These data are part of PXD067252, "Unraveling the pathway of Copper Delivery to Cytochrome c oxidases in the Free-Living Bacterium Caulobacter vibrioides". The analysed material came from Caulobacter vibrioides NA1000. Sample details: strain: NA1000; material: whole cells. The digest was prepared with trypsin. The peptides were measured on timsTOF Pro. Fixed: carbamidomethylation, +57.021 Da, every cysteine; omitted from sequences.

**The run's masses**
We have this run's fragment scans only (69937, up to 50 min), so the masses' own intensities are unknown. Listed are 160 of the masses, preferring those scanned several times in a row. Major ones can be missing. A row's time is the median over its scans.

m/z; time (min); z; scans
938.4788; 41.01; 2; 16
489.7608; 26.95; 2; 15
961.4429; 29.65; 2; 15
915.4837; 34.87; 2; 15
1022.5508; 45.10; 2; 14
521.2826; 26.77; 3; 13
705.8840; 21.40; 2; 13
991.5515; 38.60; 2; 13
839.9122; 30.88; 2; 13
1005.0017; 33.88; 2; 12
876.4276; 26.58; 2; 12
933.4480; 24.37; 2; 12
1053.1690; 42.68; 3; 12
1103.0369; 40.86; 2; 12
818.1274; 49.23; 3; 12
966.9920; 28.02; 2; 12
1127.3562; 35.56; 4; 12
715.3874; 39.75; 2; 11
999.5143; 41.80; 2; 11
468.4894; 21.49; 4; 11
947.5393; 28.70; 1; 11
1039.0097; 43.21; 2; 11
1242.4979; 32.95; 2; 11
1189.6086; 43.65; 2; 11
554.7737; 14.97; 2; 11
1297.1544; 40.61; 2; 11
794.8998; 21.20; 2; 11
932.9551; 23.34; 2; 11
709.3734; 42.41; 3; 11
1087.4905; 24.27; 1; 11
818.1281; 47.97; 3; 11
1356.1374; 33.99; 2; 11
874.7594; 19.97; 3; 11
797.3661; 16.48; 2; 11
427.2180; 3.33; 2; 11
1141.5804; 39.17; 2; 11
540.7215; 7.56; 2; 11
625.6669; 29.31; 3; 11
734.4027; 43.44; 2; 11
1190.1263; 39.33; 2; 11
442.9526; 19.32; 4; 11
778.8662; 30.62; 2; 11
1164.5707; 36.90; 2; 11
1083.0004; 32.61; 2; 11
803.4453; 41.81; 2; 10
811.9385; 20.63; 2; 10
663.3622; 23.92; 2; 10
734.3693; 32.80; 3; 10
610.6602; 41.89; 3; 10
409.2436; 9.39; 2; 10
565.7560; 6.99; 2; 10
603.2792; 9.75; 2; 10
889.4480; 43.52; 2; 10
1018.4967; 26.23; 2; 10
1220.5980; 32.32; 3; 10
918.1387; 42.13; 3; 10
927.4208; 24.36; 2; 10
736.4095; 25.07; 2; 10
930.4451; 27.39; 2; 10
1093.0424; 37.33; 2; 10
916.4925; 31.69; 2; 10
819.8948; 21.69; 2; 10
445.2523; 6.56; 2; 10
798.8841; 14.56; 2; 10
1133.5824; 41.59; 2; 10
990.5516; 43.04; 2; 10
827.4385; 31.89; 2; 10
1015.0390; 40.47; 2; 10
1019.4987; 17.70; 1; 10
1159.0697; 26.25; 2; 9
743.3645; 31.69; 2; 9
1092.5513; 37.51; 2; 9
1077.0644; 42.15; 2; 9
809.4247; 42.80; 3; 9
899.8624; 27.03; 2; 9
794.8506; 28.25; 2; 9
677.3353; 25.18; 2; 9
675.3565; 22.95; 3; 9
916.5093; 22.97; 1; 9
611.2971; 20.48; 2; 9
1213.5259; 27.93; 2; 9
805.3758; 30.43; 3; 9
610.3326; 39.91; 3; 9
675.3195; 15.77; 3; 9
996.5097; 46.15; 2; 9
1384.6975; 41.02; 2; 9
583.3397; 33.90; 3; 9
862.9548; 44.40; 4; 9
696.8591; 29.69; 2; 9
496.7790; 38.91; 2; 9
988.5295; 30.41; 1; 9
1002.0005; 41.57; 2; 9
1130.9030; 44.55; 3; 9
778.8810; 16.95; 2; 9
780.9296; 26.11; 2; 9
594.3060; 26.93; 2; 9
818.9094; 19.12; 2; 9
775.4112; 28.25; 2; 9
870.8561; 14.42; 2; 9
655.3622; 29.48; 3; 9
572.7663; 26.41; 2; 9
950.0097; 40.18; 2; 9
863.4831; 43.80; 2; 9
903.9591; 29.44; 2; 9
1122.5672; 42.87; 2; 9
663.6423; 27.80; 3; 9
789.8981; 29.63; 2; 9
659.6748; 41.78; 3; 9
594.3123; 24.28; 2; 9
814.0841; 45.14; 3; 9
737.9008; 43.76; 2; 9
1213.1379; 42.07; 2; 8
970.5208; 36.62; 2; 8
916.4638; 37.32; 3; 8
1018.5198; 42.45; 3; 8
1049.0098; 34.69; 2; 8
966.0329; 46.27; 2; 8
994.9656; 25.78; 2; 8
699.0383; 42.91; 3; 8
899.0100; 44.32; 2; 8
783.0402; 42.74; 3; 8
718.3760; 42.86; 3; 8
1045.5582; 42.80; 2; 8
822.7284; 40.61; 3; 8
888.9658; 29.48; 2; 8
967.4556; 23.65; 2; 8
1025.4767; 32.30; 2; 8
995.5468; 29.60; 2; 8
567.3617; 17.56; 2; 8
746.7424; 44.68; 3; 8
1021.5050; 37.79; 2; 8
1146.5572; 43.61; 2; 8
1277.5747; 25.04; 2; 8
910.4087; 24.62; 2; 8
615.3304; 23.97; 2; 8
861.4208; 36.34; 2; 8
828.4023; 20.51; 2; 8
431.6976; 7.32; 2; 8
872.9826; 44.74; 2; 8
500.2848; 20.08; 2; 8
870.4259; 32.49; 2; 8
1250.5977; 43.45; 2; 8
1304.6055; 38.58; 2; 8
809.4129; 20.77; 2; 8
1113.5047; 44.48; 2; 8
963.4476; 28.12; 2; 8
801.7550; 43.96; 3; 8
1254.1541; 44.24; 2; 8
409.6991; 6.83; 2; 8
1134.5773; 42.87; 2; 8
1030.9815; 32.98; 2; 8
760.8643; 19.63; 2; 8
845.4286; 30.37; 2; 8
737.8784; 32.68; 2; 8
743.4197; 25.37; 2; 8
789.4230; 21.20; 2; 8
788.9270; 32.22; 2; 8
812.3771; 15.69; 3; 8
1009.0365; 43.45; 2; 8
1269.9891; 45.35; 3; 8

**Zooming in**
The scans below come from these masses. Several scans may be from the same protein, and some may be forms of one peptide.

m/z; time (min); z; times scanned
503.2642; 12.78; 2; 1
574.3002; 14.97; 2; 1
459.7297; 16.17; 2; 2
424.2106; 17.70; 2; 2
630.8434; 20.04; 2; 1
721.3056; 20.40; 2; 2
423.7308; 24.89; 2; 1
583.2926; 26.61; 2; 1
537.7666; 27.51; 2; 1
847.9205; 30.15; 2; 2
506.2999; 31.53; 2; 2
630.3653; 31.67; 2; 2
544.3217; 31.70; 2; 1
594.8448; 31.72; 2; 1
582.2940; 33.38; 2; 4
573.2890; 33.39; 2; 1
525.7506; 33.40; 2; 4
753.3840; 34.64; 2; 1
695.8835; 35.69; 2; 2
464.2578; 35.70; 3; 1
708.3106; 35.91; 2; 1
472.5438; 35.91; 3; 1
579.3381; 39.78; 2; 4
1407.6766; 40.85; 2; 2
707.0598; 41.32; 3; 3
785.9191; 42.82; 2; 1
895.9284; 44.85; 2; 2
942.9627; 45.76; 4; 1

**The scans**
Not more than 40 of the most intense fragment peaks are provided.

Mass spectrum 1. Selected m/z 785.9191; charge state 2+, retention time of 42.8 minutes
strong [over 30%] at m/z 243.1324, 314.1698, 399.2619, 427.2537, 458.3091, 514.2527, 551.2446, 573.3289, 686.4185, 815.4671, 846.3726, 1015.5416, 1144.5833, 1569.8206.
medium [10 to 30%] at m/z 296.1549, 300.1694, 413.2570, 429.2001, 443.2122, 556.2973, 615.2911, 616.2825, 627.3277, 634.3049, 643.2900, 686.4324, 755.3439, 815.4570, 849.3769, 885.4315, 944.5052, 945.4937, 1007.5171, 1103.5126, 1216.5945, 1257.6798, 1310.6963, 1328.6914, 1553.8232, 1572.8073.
Candidates, best first:
#1 LEAIEAEELDGLLR, probability 99%
Source protein: MmcQ/YjbR family DNA-binding protein (CCNA_03423, A0A0H3CBJ8)
What each peak is:
m/z 243.1324: b2
m/z 296.1549: b3-H2O
m/z 314.1698: b3
m/z 399.2619: a4
m/z 427.2537: b4
m/z 443.2122: internal-EAIE
m/z 458.3091: y4
m/z 556.2973: b5
m/z 573.3289: y5
m/z 627.3277: b6
m/z 686.4185: y6
m/z 815.4671: y7
m/z 885.4315: b8
m/z 944.5052: y8
m/z 1015.5416: y9
m/z 1144.5833: y10
m/z 1257.6798: y11
m/z 1310.6963: y12-H2O
m/z 1328.6914: y12

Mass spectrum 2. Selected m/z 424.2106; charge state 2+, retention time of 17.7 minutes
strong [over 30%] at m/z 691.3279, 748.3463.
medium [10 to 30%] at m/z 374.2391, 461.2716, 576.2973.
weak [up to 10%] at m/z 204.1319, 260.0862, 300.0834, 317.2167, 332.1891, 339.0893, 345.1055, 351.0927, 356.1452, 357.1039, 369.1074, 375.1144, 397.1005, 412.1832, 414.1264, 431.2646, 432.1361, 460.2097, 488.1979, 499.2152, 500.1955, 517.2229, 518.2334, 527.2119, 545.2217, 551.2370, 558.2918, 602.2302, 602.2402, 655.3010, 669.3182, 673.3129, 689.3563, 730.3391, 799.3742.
Candidates, best first:
#1 VGDDSGLGK, probability 99%
Source protein: Nonspecific lipid-transfer protein (CCNA_02337, A0A0H3CBU0)
What each peak is:
m/z 204.1319: y2
m/z 260.0862: internal-DSG
m/z 317.2167: y3
m/z 374.2391: y4
m/z 375.1144: internal-GDDS
m/z 461.2716: y5
m/z 558.2918: y6-H2O
m/z 576.2973: y6
m/z 673.3129: y7-H2O
m/z 691.3279: y7
m/z 730.3391: y8-H2O
m/z 748.3463: y8

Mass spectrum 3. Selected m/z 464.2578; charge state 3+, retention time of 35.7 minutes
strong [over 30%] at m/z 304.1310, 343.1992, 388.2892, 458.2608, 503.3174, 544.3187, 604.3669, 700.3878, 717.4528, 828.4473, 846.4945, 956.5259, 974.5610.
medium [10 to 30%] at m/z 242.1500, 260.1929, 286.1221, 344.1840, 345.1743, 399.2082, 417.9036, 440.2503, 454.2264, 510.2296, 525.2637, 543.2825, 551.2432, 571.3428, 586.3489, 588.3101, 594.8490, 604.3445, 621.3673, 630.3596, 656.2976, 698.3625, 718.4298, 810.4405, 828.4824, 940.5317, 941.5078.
Candidates, best first:
#1 MATIQELTDKIK, probability 99%
Source protein: Nonspecific lipid-transfer protein (CCNA_02337, A0A0H3CBU0)
What each peak is:
m/z 242.1500: internal-IQ
m/z 260.1929: y2
m/z 286.1221: b3-H2O
m/z 304.1310: b3
m/z 343.1992: internal-TIQ
m/z 345.1743: internal-TDK
m/z 388.2892: y3
m/z 399.2082: b4-H2O
m/z 458.2608: precursor-H2O^3
m/z 503.3174: y4
m/z 544.3187: y9^2
m/z 586.3489: y5-H2O
m/z 594.8490: y10^2
m/z 604.3669: y5
m/z 621.3673: y11-H2O^2
m/z 630.3596: y11^2
m/z 656.2976: b6-H2O
m/z 717.4528: y6
m/z 828.4824: y7-H2O
m/z 846.4945: y7
m/z 956.5259: y8-H2O
m/z 974.5610: y8

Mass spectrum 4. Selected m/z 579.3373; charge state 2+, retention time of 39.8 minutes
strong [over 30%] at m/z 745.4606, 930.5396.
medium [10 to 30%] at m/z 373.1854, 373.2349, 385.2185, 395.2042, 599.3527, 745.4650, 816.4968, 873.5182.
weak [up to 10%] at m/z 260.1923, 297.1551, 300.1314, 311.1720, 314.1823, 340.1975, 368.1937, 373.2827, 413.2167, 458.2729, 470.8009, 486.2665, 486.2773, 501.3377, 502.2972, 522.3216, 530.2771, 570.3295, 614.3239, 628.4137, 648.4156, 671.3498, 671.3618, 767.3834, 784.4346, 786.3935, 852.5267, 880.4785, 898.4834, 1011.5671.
Candidates, best first:
#1 GGLGGAPFQILK, probability 99%
Source protein: UDP-glucose:undecaprenyl-phosphate glucose-1-phosphate transferase (pssY, Q9ABR0)
What each peak is:
m/z 260.1923: y2
m/z 373.1854: internal-PFQ
m/z 373.2349: y6^2
m/z 373.2827: y3
m/z 385.2185: a6
m/z 395.2042: b6-H2O
m/z 413.2167: b6
m/z 501.3377: y4
m/z 522.3216: y10^2
m/z 570.3295: precursor-H2O^2
m/z 599.3527: internal-PFQIL
m/z 648.4156: y5
m/z 745.4606: y6
m/z 767.3834: b9-H2O
m/z 816.4968: y7
m/z 873.5182: y8
m/z 880.4785: b10-H2O
m/z 898.4834: b10
m/z 930.5396: y9
m/z 1011.5671: b11

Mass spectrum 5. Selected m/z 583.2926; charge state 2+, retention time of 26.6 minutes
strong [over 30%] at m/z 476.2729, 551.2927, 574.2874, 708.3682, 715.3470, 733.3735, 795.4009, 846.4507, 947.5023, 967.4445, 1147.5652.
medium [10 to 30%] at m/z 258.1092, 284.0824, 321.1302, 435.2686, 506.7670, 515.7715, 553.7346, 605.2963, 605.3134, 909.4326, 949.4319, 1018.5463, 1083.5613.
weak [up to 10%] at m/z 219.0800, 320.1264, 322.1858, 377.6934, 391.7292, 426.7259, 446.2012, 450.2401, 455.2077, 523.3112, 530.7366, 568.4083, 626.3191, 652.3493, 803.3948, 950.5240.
Candidates, best first:
#1 M[Oxidation]ATIQELTDK, probability 99%
Source protein: Nonspecific lipid-transfer protein (CCNA_02337, A0A0H3CBU0)
What each peak is:
m/z 219.0800: b2
m/z 320.1264: b3
m/z 476.2729: y4
m/z 551.2927: precursor-CH4SO^2
m/z 574.2874: precursor-H2O^2
m/z 605.3134: y5
m/z 733.3735: y6
m/z 803.3948: b7
m/z 846.4507: y7
m/z 947.5023: y8
m/z 1018.5463: y9

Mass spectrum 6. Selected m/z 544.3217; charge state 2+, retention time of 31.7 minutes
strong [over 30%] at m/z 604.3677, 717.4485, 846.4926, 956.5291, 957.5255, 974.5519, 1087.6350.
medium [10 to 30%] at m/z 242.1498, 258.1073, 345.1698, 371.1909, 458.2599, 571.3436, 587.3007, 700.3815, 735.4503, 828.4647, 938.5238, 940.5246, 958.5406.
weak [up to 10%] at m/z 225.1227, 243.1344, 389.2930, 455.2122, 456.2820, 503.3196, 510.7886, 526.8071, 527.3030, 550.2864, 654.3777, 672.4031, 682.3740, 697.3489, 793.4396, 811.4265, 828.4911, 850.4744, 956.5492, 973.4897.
Against scan 3, the neutral mass is about 303.12 Da lighter. The peaks in common include that scan's y4, y5, y6, y7 and y8.
Candidates, best first:
#1 IQELTDKIK, probability 99%
Source protein: Nonspecific lipid-transfer protein (CCNA_02337, A0A0H3CBU0)
What each peak is:
m/z 225.1227: b2-NH3
m/z 242.1498: b2
m/z 243.1344: internal-EL
m/z 258.1073: internal-QE
m/z 371.1909: b3
m/z 458.2599: internal-LTDK
m/z 503.3196: y4
m/z 604.3677: y5
m/z 717.4485: y6
m/z 811.4265: b7-NH3
m/z 828.4911: y7-H2O
m/z 846.4926: y7
m/z 956.5492: y8-H2O
m/z 957.5255: y8-NH3
m/z 974.5519: y8
m/z 1087.6350: precursor

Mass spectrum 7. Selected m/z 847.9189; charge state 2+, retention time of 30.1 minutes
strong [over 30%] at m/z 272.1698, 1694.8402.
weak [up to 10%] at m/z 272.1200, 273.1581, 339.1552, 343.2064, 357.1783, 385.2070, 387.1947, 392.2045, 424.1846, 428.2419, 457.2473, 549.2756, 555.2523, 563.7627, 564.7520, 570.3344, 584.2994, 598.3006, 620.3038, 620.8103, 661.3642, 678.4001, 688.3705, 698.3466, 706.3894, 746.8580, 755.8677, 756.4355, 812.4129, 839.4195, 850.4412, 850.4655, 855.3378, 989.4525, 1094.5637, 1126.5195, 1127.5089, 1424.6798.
Candidates, best first:
#1 AIDGVLHSGEITDDPR, probability 99%
Source protein: Carbon-nitrogen hydrolase (CCNA_03058, A0A0H3CAM9)
What each peak is:
m/z 272.1698: y2
m/z 357.1783: b4
m/z 385.2070: internal-IDGV
m/z 387.1947: y3
m/z 555.2523: y10-NH3^2
m/z 563.7627: y10^2
m/z 620.3038: y11^2
m/z 620.8103: y11^2 isotope
m/z 688.3705: b7-H2O
m/z 698.3466: y13^2
m/z 706.3894: b7
m/z 746.8580: y14-H2O^2
m/z 755.8677: y14^2
m/z 812.4129: y15^2
m/z 839.4195: precursor-NH3^2
m/z 850.4412: b9
m/z 989.4525: y9
m/z 1126.5195: y10
m/z 1694.8402: precursor

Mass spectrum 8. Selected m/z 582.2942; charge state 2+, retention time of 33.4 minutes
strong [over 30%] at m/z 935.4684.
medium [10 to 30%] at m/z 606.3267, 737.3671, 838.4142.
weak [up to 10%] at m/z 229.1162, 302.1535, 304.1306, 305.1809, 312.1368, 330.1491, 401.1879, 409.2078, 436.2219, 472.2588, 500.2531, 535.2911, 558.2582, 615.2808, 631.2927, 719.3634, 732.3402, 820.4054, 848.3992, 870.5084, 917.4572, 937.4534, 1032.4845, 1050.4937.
Candidates, best first:
#1 LDPTMAVMTGK, probability 99%
Source protein: Nonspecific lipid-transfer protein (CCNA_02337, A0A0H3CBU0)
What each peak is:
m/z 229.1162: b2
m/z 302.1535: internal-MAV
m/z 304.1306: internal-TMA
m/z 305.1809: y3
m/z 312.1368: internal-PTM-H2O
m/z 330.1491: internal-PTM
m/z 401.1879: internal-PTMA
m/z 409.2078: b4-H2O
m/z 436.2219: y4
m/z 500.2531: internal-PTMAV
m/z 535.2911: y5
m/z 558.2582: b5
m/z 606.3267: y6
m/z 631.2927: internal-PTMAVM
m/z 719.3634: y7-H2O
m/z 737.3671: y7
m/z 820.4054: y8-H2O
m/z 838.4142: y8
m/z 917.4572: y9-H2O
m/z 935.4684: y9
m/z 1032.4845: y10-H2O
m/z 1050.4937: y10

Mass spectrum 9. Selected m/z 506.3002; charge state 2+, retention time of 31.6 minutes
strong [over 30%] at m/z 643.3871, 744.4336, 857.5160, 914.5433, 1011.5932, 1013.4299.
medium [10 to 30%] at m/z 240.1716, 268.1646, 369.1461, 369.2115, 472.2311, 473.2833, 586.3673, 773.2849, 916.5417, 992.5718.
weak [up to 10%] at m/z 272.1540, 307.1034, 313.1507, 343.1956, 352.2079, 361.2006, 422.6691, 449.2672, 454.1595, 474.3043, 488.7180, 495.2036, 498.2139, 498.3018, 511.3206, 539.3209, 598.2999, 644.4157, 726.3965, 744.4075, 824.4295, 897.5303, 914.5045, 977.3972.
Candidates, best first:
#1 PGLTGLAQVR, probability 99%
Source protein: UDP-glucose:undecaprenyl-phosphate glucose-1-phosphate transferase (pssY, Q9ABR0)
What each peak is:
m/z 240.1716: a3
m/z 268.1646: b3
m/z 343.1956: internal-TGLA
m/z 369.2115: b4
m/z 449.2672: y9-NH3^2
m/z 473.2833: y4
m/z 511.3206: a6
m/z 539.3209: b6
m/z 586.3673: y5
m/z 643.3871: y6
m/z 744.4336: y7
m/z 857.5160: y8
m/z 914.5433: y9
m/z 1011.5932: precursor

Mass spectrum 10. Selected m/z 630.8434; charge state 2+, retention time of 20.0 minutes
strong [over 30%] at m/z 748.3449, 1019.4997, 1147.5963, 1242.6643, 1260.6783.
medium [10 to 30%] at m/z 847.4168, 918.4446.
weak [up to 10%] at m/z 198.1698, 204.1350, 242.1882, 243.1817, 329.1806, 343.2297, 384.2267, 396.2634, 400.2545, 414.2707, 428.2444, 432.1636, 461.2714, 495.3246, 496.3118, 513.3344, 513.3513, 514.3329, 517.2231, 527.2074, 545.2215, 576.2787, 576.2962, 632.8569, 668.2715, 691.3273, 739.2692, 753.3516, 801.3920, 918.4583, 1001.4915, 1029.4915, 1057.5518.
Against scan 2, this peptide measures about 413.27 Da heavier. The peaks in common include that scan's y2, y5, y6, y7 and y8.
Candidates, best first:
#1 IKTAVGDDSGLGK, probability 99%
Source protein: Nonspecific lipid-transfer protein (CCNA_02337, A0A0H3CBU0)
What each peak is:
m/z 204.1350: y2
m/z 242.1882: b2
m/z 329.1806: internal-TAVG
m/z 343.2297: b3
m/z 396.2634: b4-H2O
m/z 400.2545: internal-KTAV
m/z 414.2707: b4
m/z 461.2714: y5
m/z 495.3246: b5-H2O
m/z 496.3118: b5-NH3
m/z 513.3344: b5
m/z 576.2962: y6
m/z 691.3273: y7
m/z 748.3449: y8
m/z 847.4168: y9
m/z 918.4583: y10
m/z 1001.4915: y11-H2O
m/z 1019.4997: y11
m/z 1057.5518: b11
m/z 1147.5963: y12
m/z 1260.6783: precursor

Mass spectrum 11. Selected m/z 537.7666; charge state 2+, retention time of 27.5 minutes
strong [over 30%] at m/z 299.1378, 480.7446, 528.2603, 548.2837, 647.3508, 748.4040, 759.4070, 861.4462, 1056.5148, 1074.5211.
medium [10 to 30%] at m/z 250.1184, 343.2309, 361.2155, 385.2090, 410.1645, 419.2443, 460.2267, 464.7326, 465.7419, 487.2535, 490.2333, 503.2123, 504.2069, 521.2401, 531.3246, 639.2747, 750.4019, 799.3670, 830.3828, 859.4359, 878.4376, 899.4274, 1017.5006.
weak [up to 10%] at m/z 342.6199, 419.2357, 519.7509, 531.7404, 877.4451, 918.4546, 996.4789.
Candidates, best first:
#1 GGT[Dehydrated]ETVELMR, probability 80%
#2 GGTE[Dehydrated]TVELMR, probability 10%
The peaks do not settle the modification site.
Source protein: UDP-glucose:undecaprenyl-phosphate glucose-1-phosphate transferase (pssY, Q9ABR0)
What each peak is, assuming the first:
m/z 410.1645: b5-H2O
m/z 419.2443: y3
m/z 480.7446: y8^2
m/z 548.2837: y4
m/z 647.3508: y5
m/z 748.4040: y6
m/z 859.4359: y7-H2O
m/z 877.4451: y7
m/z 1017.5006: y9
m/z 1074.5211: precursor

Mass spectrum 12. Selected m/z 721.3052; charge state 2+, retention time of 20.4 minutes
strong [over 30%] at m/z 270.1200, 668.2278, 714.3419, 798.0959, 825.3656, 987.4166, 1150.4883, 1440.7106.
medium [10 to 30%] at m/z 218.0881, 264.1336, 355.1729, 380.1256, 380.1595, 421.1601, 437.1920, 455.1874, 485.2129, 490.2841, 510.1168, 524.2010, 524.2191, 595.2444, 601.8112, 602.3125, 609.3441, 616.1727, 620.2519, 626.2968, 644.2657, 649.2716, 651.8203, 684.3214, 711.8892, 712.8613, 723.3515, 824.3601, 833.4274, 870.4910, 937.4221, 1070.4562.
Candidates, best first:
#1 YQYYTQADM[Oxidation]SR, probability 99%
Source protein: ADP-L-glycero-D-manno-heptose-6-epimerase (hldD, A0A0H3C831)
What each peak is:
m/z 264.1336: a2
m/z 455.1874: b3
m/z 485.2129: y8-H2O^2
m/z 524.2191: y4
m/z 595.2444: y5
m/z 824.3601: y7
m/z 987.4166: y8
m/z 1150.4883: y9

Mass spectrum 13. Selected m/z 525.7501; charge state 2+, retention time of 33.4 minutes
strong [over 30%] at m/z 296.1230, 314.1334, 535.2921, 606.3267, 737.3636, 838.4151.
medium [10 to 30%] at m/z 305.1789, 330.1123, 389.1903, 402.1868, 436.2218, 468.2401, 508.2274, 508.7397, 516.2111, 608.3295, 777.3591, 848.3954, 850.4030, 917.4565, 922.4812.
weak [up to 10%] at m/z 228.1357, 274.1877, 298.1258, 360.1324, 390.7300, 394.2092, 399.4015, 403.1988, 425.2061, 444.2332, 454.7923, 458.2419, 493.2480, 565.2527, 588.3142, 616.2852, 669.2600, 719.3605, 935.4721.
Relative to scan 8, the neutral mass is about 113.09 Da lighter. The peaks in common include scan 8's y3, y4, y5, y6, y7, y8 and y9.
Candidates, best first:
#1 DPTMAVMTGK, probability 99%
Source protein: Nonspecific lipid-transfer protein (CCNA_02337, A0A0H3CBU0)
What each peak is:
m/z 296.1230: b3-H2O
m/z 305.1789: y3
m/z 314.1334: b3
m/z 403.1988: internal-TMAV
m/z 436.2218: y4
m/z 468.2401: y9^2
m/z 516.2111: b5
m/z 535.2921: y5
m/z 588.3142: y6-H2O
m/z 606.3267: y6
m/z 719.3605: y7-H2O
m/z 737.3636: y7
m/z 838.4151: y8
m/z 917.4565: y9-H2O
m/z 935.4721: y9

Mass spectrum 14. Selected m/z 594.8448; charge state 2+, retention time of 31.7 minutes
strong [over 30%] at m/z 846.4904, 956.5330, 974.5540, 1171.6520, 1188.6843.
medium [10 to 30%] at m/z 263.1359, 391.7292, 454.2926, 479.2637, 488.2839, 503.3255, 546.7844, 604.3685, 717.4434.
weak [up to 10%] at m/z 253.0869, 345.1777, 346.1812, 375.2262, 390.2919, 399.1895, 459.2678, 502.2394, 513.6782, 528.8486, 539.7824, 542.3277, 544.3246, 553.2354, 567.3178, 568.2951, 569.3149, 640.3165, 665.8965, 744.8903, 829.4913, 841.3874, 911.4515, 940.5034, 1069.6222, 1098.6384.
Compared with scan 6, this peptide measures about 101.05 Da heavier. The peaks in common include scan 6's y4, y5, y6, y7 and y8.
Candidates, best first:
#1 TIQELTDKIK, probability 99%
Source protein: Nonspecific lipid-transfer protein (CCNA_02337, A0A0H3CBU0)
What each peak is:
m/z 345.1777: internal-TDK
m/z 479.2637: y8-NH3^2
m/z 503.3255: y4
m/z 544.3246: y9^2
m/z 567.3178: b5-H2O
m/z 568.2951: b5-NH3
m/z 604.3685: y5
m/z 717.4434: y6
m/z 846.4904: y7
m/z 956.5330: y8-H2O
m/z 974.5540: y8
m/z 1069.6222: y9-H2O
m/z 1188.6843: precursor

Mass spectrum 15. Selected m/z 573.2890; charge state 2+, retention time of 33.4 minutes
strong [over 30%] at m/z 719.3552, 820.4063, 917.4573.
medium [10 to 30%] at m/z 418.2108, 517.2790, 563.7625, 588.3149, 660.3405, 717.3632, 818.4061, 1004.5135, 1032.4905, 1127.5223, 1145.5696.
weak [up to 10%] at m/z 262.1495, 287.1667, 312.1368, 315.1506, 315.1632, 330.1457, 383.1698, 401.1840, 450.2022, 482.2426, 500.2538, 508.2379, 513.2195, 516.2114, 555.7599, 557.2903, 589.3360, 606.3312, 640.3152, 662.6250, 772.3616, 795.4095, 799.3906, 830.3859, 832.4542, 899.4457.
Relative to scan 8, this peptide measures about 18.01 Da lighter. Moved by the same mass: that scan's y3 to 287.1667, y4 to 418.2108, y5 to 517.2790, y6 to 588.3149, y7 to 719.3552.
Candidates, best first:
#1 LDPTMAVMT[Dehydrated]GK, probability 85%
Source protein: Nonspecific lipid-transfer protein (CCNA_02337, A0A0H3CBU0)
What each peak is:
m/z 287.1667: y3
m/z 312.1368: internal-PTM-H2O
m/z 330.1457: internal-PTM
m/z 401.1840: y4-NH3
m/z 418.2108: y4
m/z 500.2538: y5-NH3
m/z 508.2379: y10-NH3^2
m/z 517.2790: y5
m/z 588.3149: y6
m/z 719.3552: y7
m/z 820.4063: y8
m/z 899.4457: y9-H2O
m/z 917.4573: y9
m/z 1032.4905: y10
m/z 1145.5696: precursor

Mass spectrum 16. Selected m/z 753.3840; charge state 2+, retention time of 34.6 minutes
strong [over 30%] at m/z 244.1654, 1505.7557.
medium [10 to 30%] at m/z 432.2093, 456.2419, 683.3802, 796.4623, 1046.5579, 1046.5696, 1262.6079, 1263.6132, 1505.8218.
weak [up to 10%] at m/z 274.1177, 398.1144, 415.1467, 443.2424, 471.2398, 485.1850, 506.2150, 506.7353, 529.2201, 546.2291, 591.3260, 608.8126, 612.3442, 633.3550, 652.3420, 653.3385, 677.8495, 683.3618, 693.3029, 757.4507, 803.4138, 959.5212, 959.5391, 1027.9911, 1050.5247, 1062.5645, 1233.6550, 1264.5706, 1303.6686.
Candidates, best first:
#1 AMAWSYLARPDPK, probability 99%
Source protein: MmcQ/YjbR family DNA-binding protein (CCNA_03423, A0A0H3CBJ8)
What each peak is:
m/z 244.1654: y2
m/z 274.1177: b3
m/z 456.2419: y4
m/z 529.2201: b5-H2O
m/z 612.3442: y5
m/z 652.3420: y11^2
m/z 683.3802: y6
m/z 796.4623: y7
m/z 959.5391: y8
m/z 1046.5579: y9
m/z 1050.5247: b9
m/z 1262.6079: b11
m/z 1303.6686: y11
m/z 1505.7557: precursor

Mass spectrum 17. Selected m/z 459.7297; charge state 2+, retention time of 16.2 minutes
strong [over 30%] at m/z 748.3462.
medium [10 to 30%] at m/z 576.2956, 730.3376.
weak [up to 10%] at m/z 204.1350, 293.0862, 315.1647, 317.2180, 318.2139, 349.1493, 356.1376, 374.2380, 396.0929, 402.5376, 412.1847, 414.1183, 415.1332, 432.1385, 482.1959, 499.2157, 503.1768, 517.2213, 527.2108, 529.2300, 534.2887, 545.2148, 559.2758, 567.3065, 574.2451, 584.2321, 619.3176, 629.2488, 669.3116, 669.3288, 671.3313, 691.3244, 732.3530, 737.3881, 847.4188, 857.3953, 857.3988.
Compared with scan 2, the neutral mass is about 71.04 Da heavier. Recurring here: that scan's y2, y3, y4, y6, y7 and y8.
Candidates, best first:
#1 AVGDDSGLGK, probability 99%
Source protein: Nonspecific lipid-transfer protein (CCNA_02337, A0A0H3CBU0)
What each peak is:
m/z 204.1350: y2
m/z 315.1647: internal-SGLG
m/z 317.2180: y3
m/z 374.2380: y4
m/z 517.2213: a6
m/z 527.2108: b6-H2O
m/z 545.2148: b6
m/z 559.2758: y6-NH3
m/z 576.2956: y6
m/z 584.2321: b7-H2O
m/z 691.3244: y7
m/z 730.3376: y8-H2O
m/z 748.3462: y8
m/z 847.4188: y9

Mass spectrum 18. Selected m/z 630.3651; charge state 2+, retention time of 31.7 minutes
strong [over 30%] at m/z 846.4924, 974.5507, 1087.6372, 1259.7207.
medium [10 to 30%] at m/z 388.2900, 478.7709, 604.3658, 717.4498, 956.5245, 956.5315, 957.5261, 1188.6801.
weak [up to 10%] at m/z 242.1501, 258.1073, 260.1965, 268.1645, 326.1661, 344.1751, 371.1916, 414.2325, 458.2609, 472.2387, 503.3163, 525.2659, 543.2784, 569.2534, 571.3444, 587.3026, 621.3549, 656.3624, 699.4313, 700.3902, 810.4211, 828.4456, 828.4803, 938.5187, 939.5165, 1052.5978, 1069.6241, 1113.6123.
Compared with scan 14, the neutral mass is about 71.04 Da heavier. The peaks in common include scan 14's y4, y5, y6, y7 and y8.
Candidates, best first:
#1 ATIQELTDKIK, probability 99%
Source protein: Nonspecific lipid-transfer protein (CCNA_02337, A0A0H3CBU0)
What each peak is:
m/z 242.1501: internal-IQ
m/z 258.1073: internal-QE
m/z 260.1965: y2
m/z 268.1645: b3-H2O
m/z 371.1916: internal-IQE
m/z 388.2900: y3
m/z 414.2325: b4
m/z 458.2609: internal-LTDK
m/z 472.2387: internal-TIQE
m/z 478.7709: y8-H2O^2
m/z 503.3163: y4
m/z 525.2659: b5-H2O
m/z 543.2784: b5
m/z 604.3658: y5
m/z 621.3549: precursor-H2O^2
m/z 656.3624: b6
m/z 699.4313: y6-H2O
m/z 717.4498: y6
m/z 828.4803: y7-H2O
m/z 846.4924: y7
m/z 956.5315: y8-H2O
m/z 957.5261: y8-NH3
m/z 974.5507: y8
m/z 1069.6241: y9-H2O
m/z 1087.6372: y9
m/z 1113.6123: b10
m/z 1188.6801: y10
m/z 1259.7207: precursor

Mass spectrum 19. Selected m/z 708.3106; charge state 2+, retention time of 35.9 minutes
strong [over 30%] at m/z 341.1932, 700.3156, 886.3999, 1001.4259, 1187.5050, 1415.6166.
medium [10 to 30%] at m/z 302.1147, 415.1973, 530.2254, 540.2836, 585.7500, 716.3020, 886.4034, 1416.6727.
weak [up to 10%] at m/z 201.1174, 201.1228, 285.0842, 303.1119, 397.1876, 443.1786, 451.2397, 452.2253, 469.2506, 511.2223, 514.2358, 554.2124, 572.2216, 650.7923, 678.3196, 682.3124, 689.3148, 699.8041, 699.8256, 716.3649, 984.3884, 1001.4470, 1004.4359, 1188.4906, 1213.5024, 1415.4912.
Candidates, best first:
#1 DLWDWCAQHGK, probability 99%
Source protein: ADP-L-glycero-D-manno-heptose-6-epimerase (hldD, A0A0H3C831)
What each peak is:
m/z 201.1228: a2
m/z 302.1147: internal-WD
m/z 341.1932: y3
m/z 397.1876: b3-H2O
m/z 415.1973: b3
m/z 451.2397: y4-H2O
m/z 452.2253: y4-NH3
m/z 469.2506: y4
m/z 530.2254: b4
m/z 540.2836: y5
m/z 585.7500: y9-NH3^2
m/z 650.7923: y10^2
m/z 699.8041: precursor-NH3^2
m/z 700.3156: y6
m/z 716.3020: b5
m/z 886.3999: y7
m/z 984.3884: y8-NH3
m/z 1001.4259: y8
m/z 1187.5050: y9
m/z 1415.6166: precursor

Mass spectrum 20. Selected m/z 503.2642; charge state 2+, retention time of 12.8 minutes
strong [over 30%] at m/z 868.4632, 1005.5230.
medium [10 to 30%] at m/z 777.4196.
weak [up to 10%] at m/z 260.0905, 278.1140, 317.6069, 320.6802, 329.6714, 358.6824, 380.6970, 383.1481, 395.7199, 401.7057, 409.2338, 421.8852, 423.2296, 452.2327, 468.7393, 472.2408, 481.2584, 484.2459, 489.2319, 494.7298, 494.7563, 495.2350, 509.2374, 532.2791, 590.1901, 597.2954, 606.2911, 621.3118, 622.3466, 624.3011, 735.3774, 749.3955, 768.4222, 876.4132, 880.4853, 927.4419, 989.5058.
Candidates, best first:
#1 LDRPDRPH, probability 90%
Source protein: Type-4 uracil-DNA glycosylase (CCNA_01394, A0A0H3C7U1)
What each peak is:
m/z 380.6970: y6-NH3^2
m/z 409.2338: y3
m/z 494.7563: precursor-NH3^2
m/z 597.2954: b5
m/z 621.3118: y5
m/z 735.3774: b6-H2O
m/z 777.4196: y6
m/z 1005.5230: precursor

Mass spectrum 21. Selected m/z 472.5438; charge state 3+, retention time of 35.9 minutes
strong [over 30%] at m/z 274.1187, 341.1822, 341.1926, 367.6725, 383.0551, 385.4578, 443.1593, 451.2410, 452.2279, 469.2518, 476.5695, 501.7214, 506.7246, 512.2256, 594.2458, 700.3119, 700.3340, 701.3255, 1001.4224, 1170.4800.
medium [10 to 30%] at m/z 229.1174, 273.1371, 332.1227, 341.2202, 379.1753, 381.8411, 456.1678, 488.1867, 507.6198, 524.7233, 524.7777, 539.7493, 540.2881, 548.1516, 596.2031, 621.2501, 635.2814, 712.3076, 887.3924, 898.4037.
Same neutral mass as scan 19, in a different charge state and at about the same time. Recurring here: that scan's y3, y4, y5, y6 and y8.
Candidates, best first:
#1 DLWDWCAQHGK, probability 99%
Source protein: ADP-L-glycero-D-manno-heptose-6-epimerase (hldD, A0A0H3C831)
What each peak is:
m/z 229.1174: b2
m/z 341.1926: y3
m/z 451.2410: y4-H2O
m/z 452.2279: y4-NH3
m/z 469.2518: y4
m/z 540.2881: y5
m/z 594.2458: y9^2
m/z 700.3119: y6
m/z 1001.4224: y8
m/z 1170.4800: y9-NH3

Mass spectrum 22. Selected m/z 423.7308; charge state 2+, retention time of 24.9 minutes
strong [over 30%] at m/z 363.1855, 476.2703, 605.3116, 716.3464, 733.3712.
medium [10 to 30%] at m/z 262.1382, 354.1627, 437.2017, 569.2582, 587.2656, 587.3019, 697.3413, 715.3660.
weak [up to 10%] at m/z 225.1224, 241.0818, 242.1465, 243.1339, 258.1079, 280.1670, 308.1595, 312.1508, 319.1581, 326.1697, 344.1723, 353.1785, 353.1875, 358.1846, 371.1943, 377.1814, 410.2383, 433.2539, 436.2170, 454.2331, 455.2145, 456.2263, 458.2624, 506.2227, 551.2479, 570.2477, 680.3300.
Against scan 6, this peptide measures about 241.18 Da lighter. Shared peaks include scan 6's b2 and b3. Shifted by that mass: scan 6's y4 to 262.1382 (y2 here), y5 to 363.1855 (y3 here), y6 to 476.2703 (y4 here), y7 to 605.3116 (y5 here), y8 to 733.3712 (y6 here).
Candidates, best first:
#1 IQELTDK, probability 99%
Source protein: Nonspecific lipid-transfer protein (CCNA_02337, A0A0H3CBU0)
What each peak is:
m/z 225.1224: b2-NH3
m/z 242.1465: b2
m/z 243.1339: internal-EL
m/z 258.1079: internal-QE
m/z 262.1382: y2
m/z 353.1785: b3-H2O
m/z 354.1627: b3-NH3
m/z 358.1846: y6-H2O^2
m/z 363.1855: y3
m/z 371.1943: b3
m/z 458.2624: y4-H2O
m/z 476.2703: y4
m/z 587.3019: y5-H2O
m/z 605.3116: y5
m/z 715.3660: y6-H2O
m/z 716.3464: y6-NH3
m/z 733.3712: y6

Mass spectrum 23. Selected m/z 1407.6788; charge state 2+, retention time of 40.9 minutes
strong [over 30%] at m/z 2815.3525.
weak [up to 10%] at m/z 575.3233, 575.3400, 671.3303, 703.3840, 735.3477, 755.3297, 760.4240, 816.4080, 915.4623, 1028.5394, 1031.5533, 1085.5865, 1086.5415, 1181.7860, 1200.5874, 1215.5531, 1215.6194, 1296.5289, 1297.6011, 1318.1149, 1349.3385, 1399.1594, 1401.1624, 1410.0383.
Candidates, best first:
#1 GVSDAQLMIIGEGPGADEDAQGQPFVGR, probability 90%
Source protein: Type-4 uracil-DNA glycosylase (CCNA_01394, A0A0H3C7U1)
What each peak is:
m/z 575.3233: y5
m/z 671.3303: b7
m/z 703.3840: y6
m/z 760.4240: y7
m/z 915.4623: b9
m/z 1028.5394: b10
m/z 1085.5865: b11
m/z 1399.1594: precursor-NH3^2

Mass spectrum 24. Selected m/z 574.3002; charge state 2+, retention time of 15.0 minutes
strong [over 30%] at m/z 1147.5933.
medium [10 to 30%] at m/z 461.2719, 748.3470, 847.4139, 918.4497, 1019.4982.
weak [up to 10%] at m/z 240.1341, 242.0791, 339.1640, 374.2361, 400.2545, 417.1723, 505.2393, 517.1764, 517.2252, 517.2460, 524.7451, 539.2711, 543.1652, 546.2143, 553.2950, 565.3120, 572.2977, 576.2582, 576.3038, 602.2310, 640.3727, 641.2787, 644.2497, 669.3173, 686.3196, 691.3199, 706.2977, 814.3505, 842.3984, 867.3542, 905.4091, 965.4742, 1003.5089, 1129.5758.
Relative to scan 10, this peptide measures about 113.09 Da lighter. Shared peaks include that scan's y5, y6, y7, y8, y9, y10 and y11. Moved by the same mass: scan 10's b5 to 400.2545 (b4 here).
Candidates, best first:
#1 KTAVGDDSGLGK, probability 99%
Source protein: Nonspecific lipid-transfer protein (CCNA_02337, A0A0H3CBU0)
What each peak is:
m/z 374.2361: y4
m/z 400.2545: b4
m/z 461.2719: y5
m/z 572.2977: b6
m/z 576.3038: y6
m/z 669.3173: b7-H2O
m/z 691.3199: y7
m/z 748.3470: y8
m/z 814.3505: b9-NH3
m/z 847.4139: y9
m/z 918.4497: y10
m/z 1019.4982: y11
m/z 1147.5933: precursor

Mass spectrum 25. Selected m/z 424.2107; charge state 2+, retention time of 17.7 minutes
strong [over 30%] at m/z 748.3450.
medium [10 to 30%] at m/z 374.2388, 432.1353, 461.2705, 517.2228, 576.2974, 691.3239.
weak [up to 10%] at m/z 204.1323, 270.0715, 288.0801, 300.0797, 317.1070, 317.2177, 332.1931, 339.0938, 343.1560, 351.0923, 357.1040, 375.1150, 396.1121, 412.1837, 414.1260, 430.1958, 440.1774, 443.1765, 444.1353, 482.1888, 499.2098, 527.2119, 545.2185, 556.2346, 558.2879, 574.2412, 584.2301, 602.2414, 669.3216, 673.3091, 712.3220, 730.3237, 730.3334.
Same precursor as scan 2 and at about the same time. Shared peaks include that scan's y2, y3, y4, y5, y6, y7 and y8.
Candidates, best first:
#1 VGDDSGLGK, probability 99%
Source protein: Nonspecific lipid-transfer protein (CCNA_02337, A0A0H3CBU0)
What each peak is:
m/z 204.1323: y2
m/z 288.0801: internal-GDD
m/z 317.2177: y3
m/z 374.2388: y4
m/z 375.1150: internal-GDDS
m/z 461.2705: y5
m/z 558.2879: y6-H2O
m/z 576.2974: y6
m/z 673.3091: y7-H2O
m/z 691.3239: y7
m/z 730.3334: y8-H2O
m/z 748.3450: y8

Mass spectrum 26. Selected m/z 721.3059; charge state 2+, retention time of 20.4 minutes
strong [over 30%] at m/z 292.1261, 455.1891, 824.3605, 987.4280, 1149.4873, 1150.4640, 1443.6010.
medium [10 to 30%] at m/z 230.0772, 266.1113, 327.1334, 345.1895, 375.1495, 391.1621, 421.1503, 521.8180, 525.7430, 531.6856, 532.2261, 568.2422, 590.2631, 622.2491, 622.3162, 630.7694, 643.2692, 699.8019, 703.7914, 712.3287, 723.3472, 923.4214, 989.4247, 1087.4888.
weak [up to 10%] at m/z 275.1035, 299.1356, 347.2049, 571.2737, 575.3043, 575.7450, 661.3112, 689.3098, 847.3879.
Same precursor as scan 12 and at about the same time. Recurring here: scan 12's b3, y7, y8 and y9.
Candidates, best first:
#1 YQYYTQADM[Oxidation]SR, probability 90%
Source protein: ADP-L-glycero-D-manno-heptose-6-epimerase (hldD, A0A0H3C831)
What each peak is:
m/z 275.1035: b2-NH3
m/z 292.1261: b2
m/z 345.1895: y3-CH4SO
m/z 455.1891: b3
m/z 575.7450: y9^2
m/z 630.7694: y10-H2O^2
m/z 824.3605: y7
m/z 923.4214: y8-CH4SO
m/z 987.4280: y8
m/z 1150.4640: y9

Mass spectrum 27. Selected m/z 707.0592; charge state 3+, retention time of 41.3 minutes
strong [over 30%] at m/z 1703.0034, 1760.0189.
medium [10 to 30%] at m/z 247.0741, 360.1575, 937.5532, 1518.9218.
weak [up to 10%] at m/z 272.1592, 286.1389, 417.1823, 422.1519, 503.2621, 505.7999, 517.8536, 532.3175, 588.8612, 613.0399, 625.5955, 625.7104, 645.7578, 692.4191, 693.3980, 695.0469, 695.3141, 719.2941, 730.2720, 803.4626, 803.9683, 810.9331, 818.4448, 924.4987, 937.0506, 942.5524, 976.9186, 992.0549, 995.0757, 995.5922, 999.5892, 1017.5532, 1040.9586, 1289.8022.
Candidates, best first:
#1 MDLGPSTQLLTLRPGGPLPR, probability 99%
Source protein: a variant or close relative of UDP-glucose:undecaprenyl-phosphate glucose-1-phosphate transferase (pssY, Q9ABR0)
What each peak is:
m/z 247.0741: b2
m/z 286.1389: internal-DLG
m/z 360.1575: b3
m/z 417.1823: b4
m/z 532.3175: y10^2
m/z 588.8612: y11^2
m/z 693.3980: y7
m/z 803.4626: y15^2
m/z 803.9683: y15^2 isotope
m/z 810.9331: b16-NH3^2
m/z 924.4987: b18^2
m/z 937.0506: y18^2
m/z 1289.8022: y12
m/z 1518.9218: y14
m/z 1703.0034: y16
m/z 1760.0189: y17

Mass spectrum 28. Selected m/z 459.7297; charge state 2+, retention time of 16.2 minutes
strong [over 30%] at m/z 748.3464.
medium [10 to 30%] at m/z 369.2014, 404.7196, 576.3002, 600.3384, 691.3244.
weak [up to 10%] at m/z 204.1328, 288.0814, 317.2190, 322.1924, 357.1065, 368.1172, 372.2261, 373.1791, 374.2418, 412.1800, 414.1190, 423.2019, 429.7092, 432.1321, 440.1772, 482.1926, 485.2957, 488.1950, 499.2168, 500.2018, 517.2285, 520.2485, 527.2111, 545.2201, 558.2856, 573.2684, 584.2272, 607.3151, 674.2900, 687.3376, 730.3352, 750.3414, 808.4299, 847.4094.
The same precursor as scan 17 and at about the same time. The peaks in common include that scan's b6, y2, y3, y4, y6, y7, y8 and y9.
Candidates, best first:
#1 AVGDDSGLGK, probability 99%
Source protein: Nonspecific lipid-transfer protein (CCNA_02337, A0A0H3CBU0)
What each peak is:
m/z 204.1328: y2
m/z 288.0814: internal-GDD
m/z 317.2190: y3
m/z 374.2418: y4
m/z 440.1772: b5-H2O
m/z 517.2285: a6
m/z 527.2111: b6-H2O
m/z 545.2201: b6
m/z 558.2856: y6-H2O
m/z 576.3002: y6
m/z 584.2272: b7-H2O
m/z 674.2900: y7-NH3
m/z 691.3244: y7
m/z 730.3352: y8-H2O
m/z 748.3464: y8
m/z 847.4094: y9

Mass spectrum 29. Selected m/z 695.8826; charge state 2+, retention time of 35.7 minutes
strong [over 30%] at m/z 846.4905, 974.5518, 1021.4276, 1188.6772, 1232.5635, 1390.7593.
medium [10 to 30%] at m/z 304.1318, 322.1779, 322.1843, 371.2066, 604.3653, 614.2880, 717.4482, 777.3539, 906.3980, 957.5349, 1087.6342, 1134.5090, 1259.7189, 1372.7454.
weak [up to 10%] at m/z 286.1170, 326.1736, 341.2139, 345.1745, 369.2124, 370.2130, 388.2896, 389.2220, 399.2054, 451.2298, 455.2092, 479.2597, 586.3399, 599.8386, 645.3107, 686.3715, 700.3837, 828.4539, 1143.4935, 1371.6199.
The same neutral mass as scan 3, in a different charge state and at about the same time. Recurring here: that scan's b3, y3, y5, y6, y7 and y8.
Candidates, best first:
#1 MATIQELTDKIK, probability 99%
Source protein: Nonspecific lipid-transfer protein (CCNA_02337, A0A0H3CBU0)
What each peak is:
m/z 304.1318: b3
m/z 345.1745: internal-TDK
m/z 388.2896: y3
m/z 399.2054: b4-H2O
m/z 479.2597: y8-NH3^2
m/z 604.3653: y5
m/z 717.4482: y6
m/z 846.4905: y7
m/z 974.5518: y8
m/z 1087.6342: y9
m/z 1188.6772: y10
m/z 1259.7189: y11
m/z 1390.7593: precursor

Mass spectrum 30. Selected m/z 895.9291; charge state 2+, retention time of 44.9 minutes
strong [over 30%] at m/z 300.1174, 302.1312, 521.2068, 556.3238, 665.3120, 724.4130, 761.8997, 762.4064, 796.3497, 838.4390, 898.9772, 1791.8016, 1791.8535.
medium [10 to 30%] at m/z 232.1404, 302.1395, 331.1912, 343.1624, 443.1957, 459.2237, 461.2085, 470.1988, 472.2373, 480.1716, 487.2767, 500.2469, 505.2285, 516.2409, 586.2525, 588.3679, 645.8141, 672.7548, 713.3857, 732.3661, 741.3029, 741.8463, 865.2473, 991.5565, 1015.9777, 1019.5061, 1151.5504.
Candidates, best first:
#1 EFFDLDWNPAPGVAGR, probability 90%
Source protein: N-acyl-D-glucosamine 2-epimerase (CCNA_03732, A0A0H3CCZ1)
What each peak is:
m/z 232.1404: y2
m/z 521.2068: b4-H2O
m/z 556.3238: y6
m/z 724.4130: y8
m/z 838.4390: y9

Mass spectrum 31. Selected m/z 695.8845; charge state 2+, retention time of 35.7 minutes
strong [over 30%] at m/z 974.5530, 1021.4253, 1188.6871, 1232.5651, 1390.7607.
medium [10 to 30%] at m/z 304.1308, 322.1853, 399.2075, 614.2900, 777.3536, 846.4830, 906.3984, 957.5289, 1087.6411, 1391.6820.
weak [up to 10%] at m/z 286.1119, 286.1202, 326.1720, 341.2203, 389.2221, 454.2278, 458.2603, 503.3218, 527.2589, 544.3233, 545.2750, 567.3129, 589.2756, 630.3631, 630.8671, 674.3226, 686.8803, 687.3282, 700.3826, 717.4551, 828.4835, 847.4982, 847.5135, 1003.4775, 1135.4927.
Same neutral mass as scan 3, at another charge and at about the same time. Shared peaks include scan 3's b3, y4, y6, y7, y8, y9^2 and y11^2.
Candidates, best first:
#1 MATIQELTDKIK, probability 99%
Source protein: Nonspecific lipid-transfer protein (CCNA_02337, A0A0H3CBU0)
What each peak is:
m/z 286.1202: b3-H2O
m/z 304.1308: b3
m/z 399.2075: b4-H2O
m/z 458.2603: internal-LTDK
m/z 503.3218: y4
m/z 527.2589: b5-H2O
m/z 544.3233: y9^2
m/z 545.2750: b5
m/z 630.3631: y11^2
m/z 630.8671: y11^2 isotope
m/z 674.3226: b6
m/z 686.8803: precursor-H2O^2
m/z 717.4551: y6
m/z 828.4835: y7-H2O
m/z 846.4830: y7
m/z 957.5289: y8-NH3
m/z 974.5530: y8
m/z 1003.4775: b9
m/z 1087.6411: y9
m/z 1188.6871: y10
m/z 1390.7607: precursor

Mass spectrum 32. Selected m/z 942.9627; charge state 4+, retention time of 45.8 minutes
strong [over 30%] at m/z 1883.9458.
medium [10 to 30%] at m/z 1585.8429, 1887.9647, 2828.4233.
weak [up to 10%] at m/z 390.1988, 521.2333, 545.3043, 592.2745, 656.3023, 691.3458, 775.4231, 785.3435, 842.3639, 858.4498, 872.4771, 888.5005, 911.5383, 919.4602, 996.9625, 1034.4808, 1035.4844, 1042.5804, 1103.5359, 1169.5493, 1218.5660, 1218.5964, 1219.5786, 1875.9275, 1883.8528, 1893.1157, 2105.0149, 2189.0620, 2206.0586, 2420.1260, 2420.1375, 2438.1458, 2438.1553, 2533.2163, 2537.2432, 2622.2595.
Candidates, best first:
#1 DAGVIHIDGGSVTNEDKPADLTMTLALDDLVAMGEGK, probability 90%
Source protein: Nonspecific lipid-transfer protein (CCNA_02337, A0A0H3CBU0)
What each peak is:
m/z 390.1988: y4
m/z 521.2333: y5
m/z 592.2745: y6
m/z 691.3458: y7
m/z 919.4602: y9
m/z 1034.4808: y10
m/z 1103.5359: b22^2
m/z 1218.5964: y12
m/z 1219.5786: b24^2
m/z 1875.9275: y18-NH3
m/z 2105.0149: b21
m/z 2189.0620: b22-NH3
m/z 2206.0586: b22
m/z 2420.1375: b24-H2O
m/z 2438.1458: b24
m/z 2533.2163: b25-H2O
m/z 2622.2595: b26

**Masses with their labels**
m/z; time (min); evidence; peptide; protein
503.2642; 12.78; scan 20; LDRPDRPH; Type-4 uracil-DNA glycosylase (A0A0H3C7U1)
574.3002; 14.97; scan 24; KTAVGDDSGLGK; Nonspecific lipid-transfer protein (A0A0H3CBU0)
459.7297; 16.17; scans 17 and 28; AVGDDSGLGK; Nonspecific lipid-transfer protein (A0A0H3CBU0)
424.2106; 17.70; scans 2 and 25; VGDDSGLGK; Nonspecific lipid-transfer protein (A0A0H3CBU0)
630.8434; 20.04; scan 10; IKTAVGDDSGLGK; Nonspecific lipid-transfer protein (A0A0H3CBU0)
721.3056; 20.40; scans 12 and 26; YQYYTQADM[Oxidation]SR; hldD
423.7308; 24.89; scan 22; IQELTDK; Nonspecific lipid-transfer protein (A0A0H3CBU0)
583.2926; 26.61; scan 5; M[Oxidation]ATIQELTDK; Nonspecific lipid-transfer protein (A0A0H3CBU0)
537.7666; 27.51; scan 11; GGT[Dehydrated]ETVELMR (site uncertain); pssY
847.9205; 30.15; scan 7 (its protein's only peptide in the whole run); AIDGVLHSGEITDDPR; Carbon-nitrogen hydrolase (A0A0H3CAM9) (rests on one peptide)
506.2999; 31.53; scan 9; PGLTGLAQVR; pssY
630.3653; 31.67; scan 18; ATIQELTDKIK; Nonspecific lipid-transfer protein (A0A0H3CBU0)
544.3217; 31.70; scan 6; IQELTDKIK; Nonspecific lipid-transfer protein (A0A0H3CBU0)
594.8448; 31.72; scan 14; TIQELTDKIK; Nonspecific lipid-transfer protein (A0A0H3CBU0)
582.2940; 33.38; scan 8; LDPTMAVMTGK; Nonspecific lipid-transfer protein (A0A0H3CBU0)
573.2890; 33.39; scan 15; LDPTMAVMT[Dehydrated]GK; Nonspecific lipid-transfer protein (A0A0H3CBU0)
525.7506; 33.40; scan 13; DPTMAVMTGK; Nonspecific lipid-transfer protein (A0A0H3CBU0)
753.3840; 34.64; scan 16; AMAWSYLARPDPK; MmcQ/YjbR family DNA-binding protein (A0A0H3CBJ8)
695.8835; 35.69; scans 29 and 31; MATIQELTDKIK; Nonspecific lipid-transfer protein (A0A0H3CBU0)
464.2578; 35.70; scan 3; MATIQELTDKIK; Nonspecific lipid-transfer protein (A0A0H3CBU0)
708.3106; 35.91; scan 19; DLWDWCAQHGK; hldD
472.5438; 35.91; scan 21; DLWDWCAQHGK; hldD
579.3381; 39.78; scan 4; GGLGGAPFQILK; pssY
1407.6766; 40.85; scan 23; GVSDAQLMIIGEGPGADEDAQGQPFVGR; Type-4 uracil-DNA glycosylase (A0A0H3C7U1)
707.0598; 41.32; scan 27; MDLGPSTQLLTLRPGGPLPR; a variant or close relative of pssY
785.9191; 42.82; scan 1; LEAIEAEELDGLLR; MmcQ/YjbR family DNA-binding protein (A0A0H3CBJ8)
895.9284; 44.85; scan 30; EFFDLDWNPAPGVAGR; N-acyl-D-glucosamine 2-epimerase (A0A0H3CCZ1)
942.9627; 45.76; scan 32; DAGVIHIDGGSVTNEDKPADLTMTLALDDLVAMGEGK; Nonspecific lipid-transfer protein (A0A0H3CBU0)

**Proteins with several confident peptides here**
- Scans 1 and 16: 2 peptides of MmcQ/YjbR family DNA-binding protein (CCNA_03423, A0A0H3CBJ8). These scans cover residues 40-52 and 98-111 of its 129 residues.
- Scans 2, 3, 5, 6, 8, 10, 13, 14, 15, 17, 18, 22, 24, 25, 28, 29, 31 and 32: 13 peptides of Nonspecific lipid-transfer protein (CCNA_02337, A0A0H3CBU0). These scans cover residues 1-23 and 31-78 of its 102 residues.
- Scans 4, 9, 11 and 27: 4 peptides of UDP-glucose:undecaprenyl-phosphate glucose-1-phosphate transferase (pssY, Q9ABR0) or of its close relatives.
- Scans 12, 19, 21 and 26: 2 peptides of ADP-L-glycero-D-manno-heptose-6-epimerase (hldD, A0A0H3C831). These scans cover residues 103-113 and 291-301 of its 333 residues.
- Scans 20 and 23: 2 peptides of Type-4 uracil-DNA glycosylase (CCNA_01394, A0A0H3C7U1). These scans cover residues 112-139 and 266-273 of its 273 residues.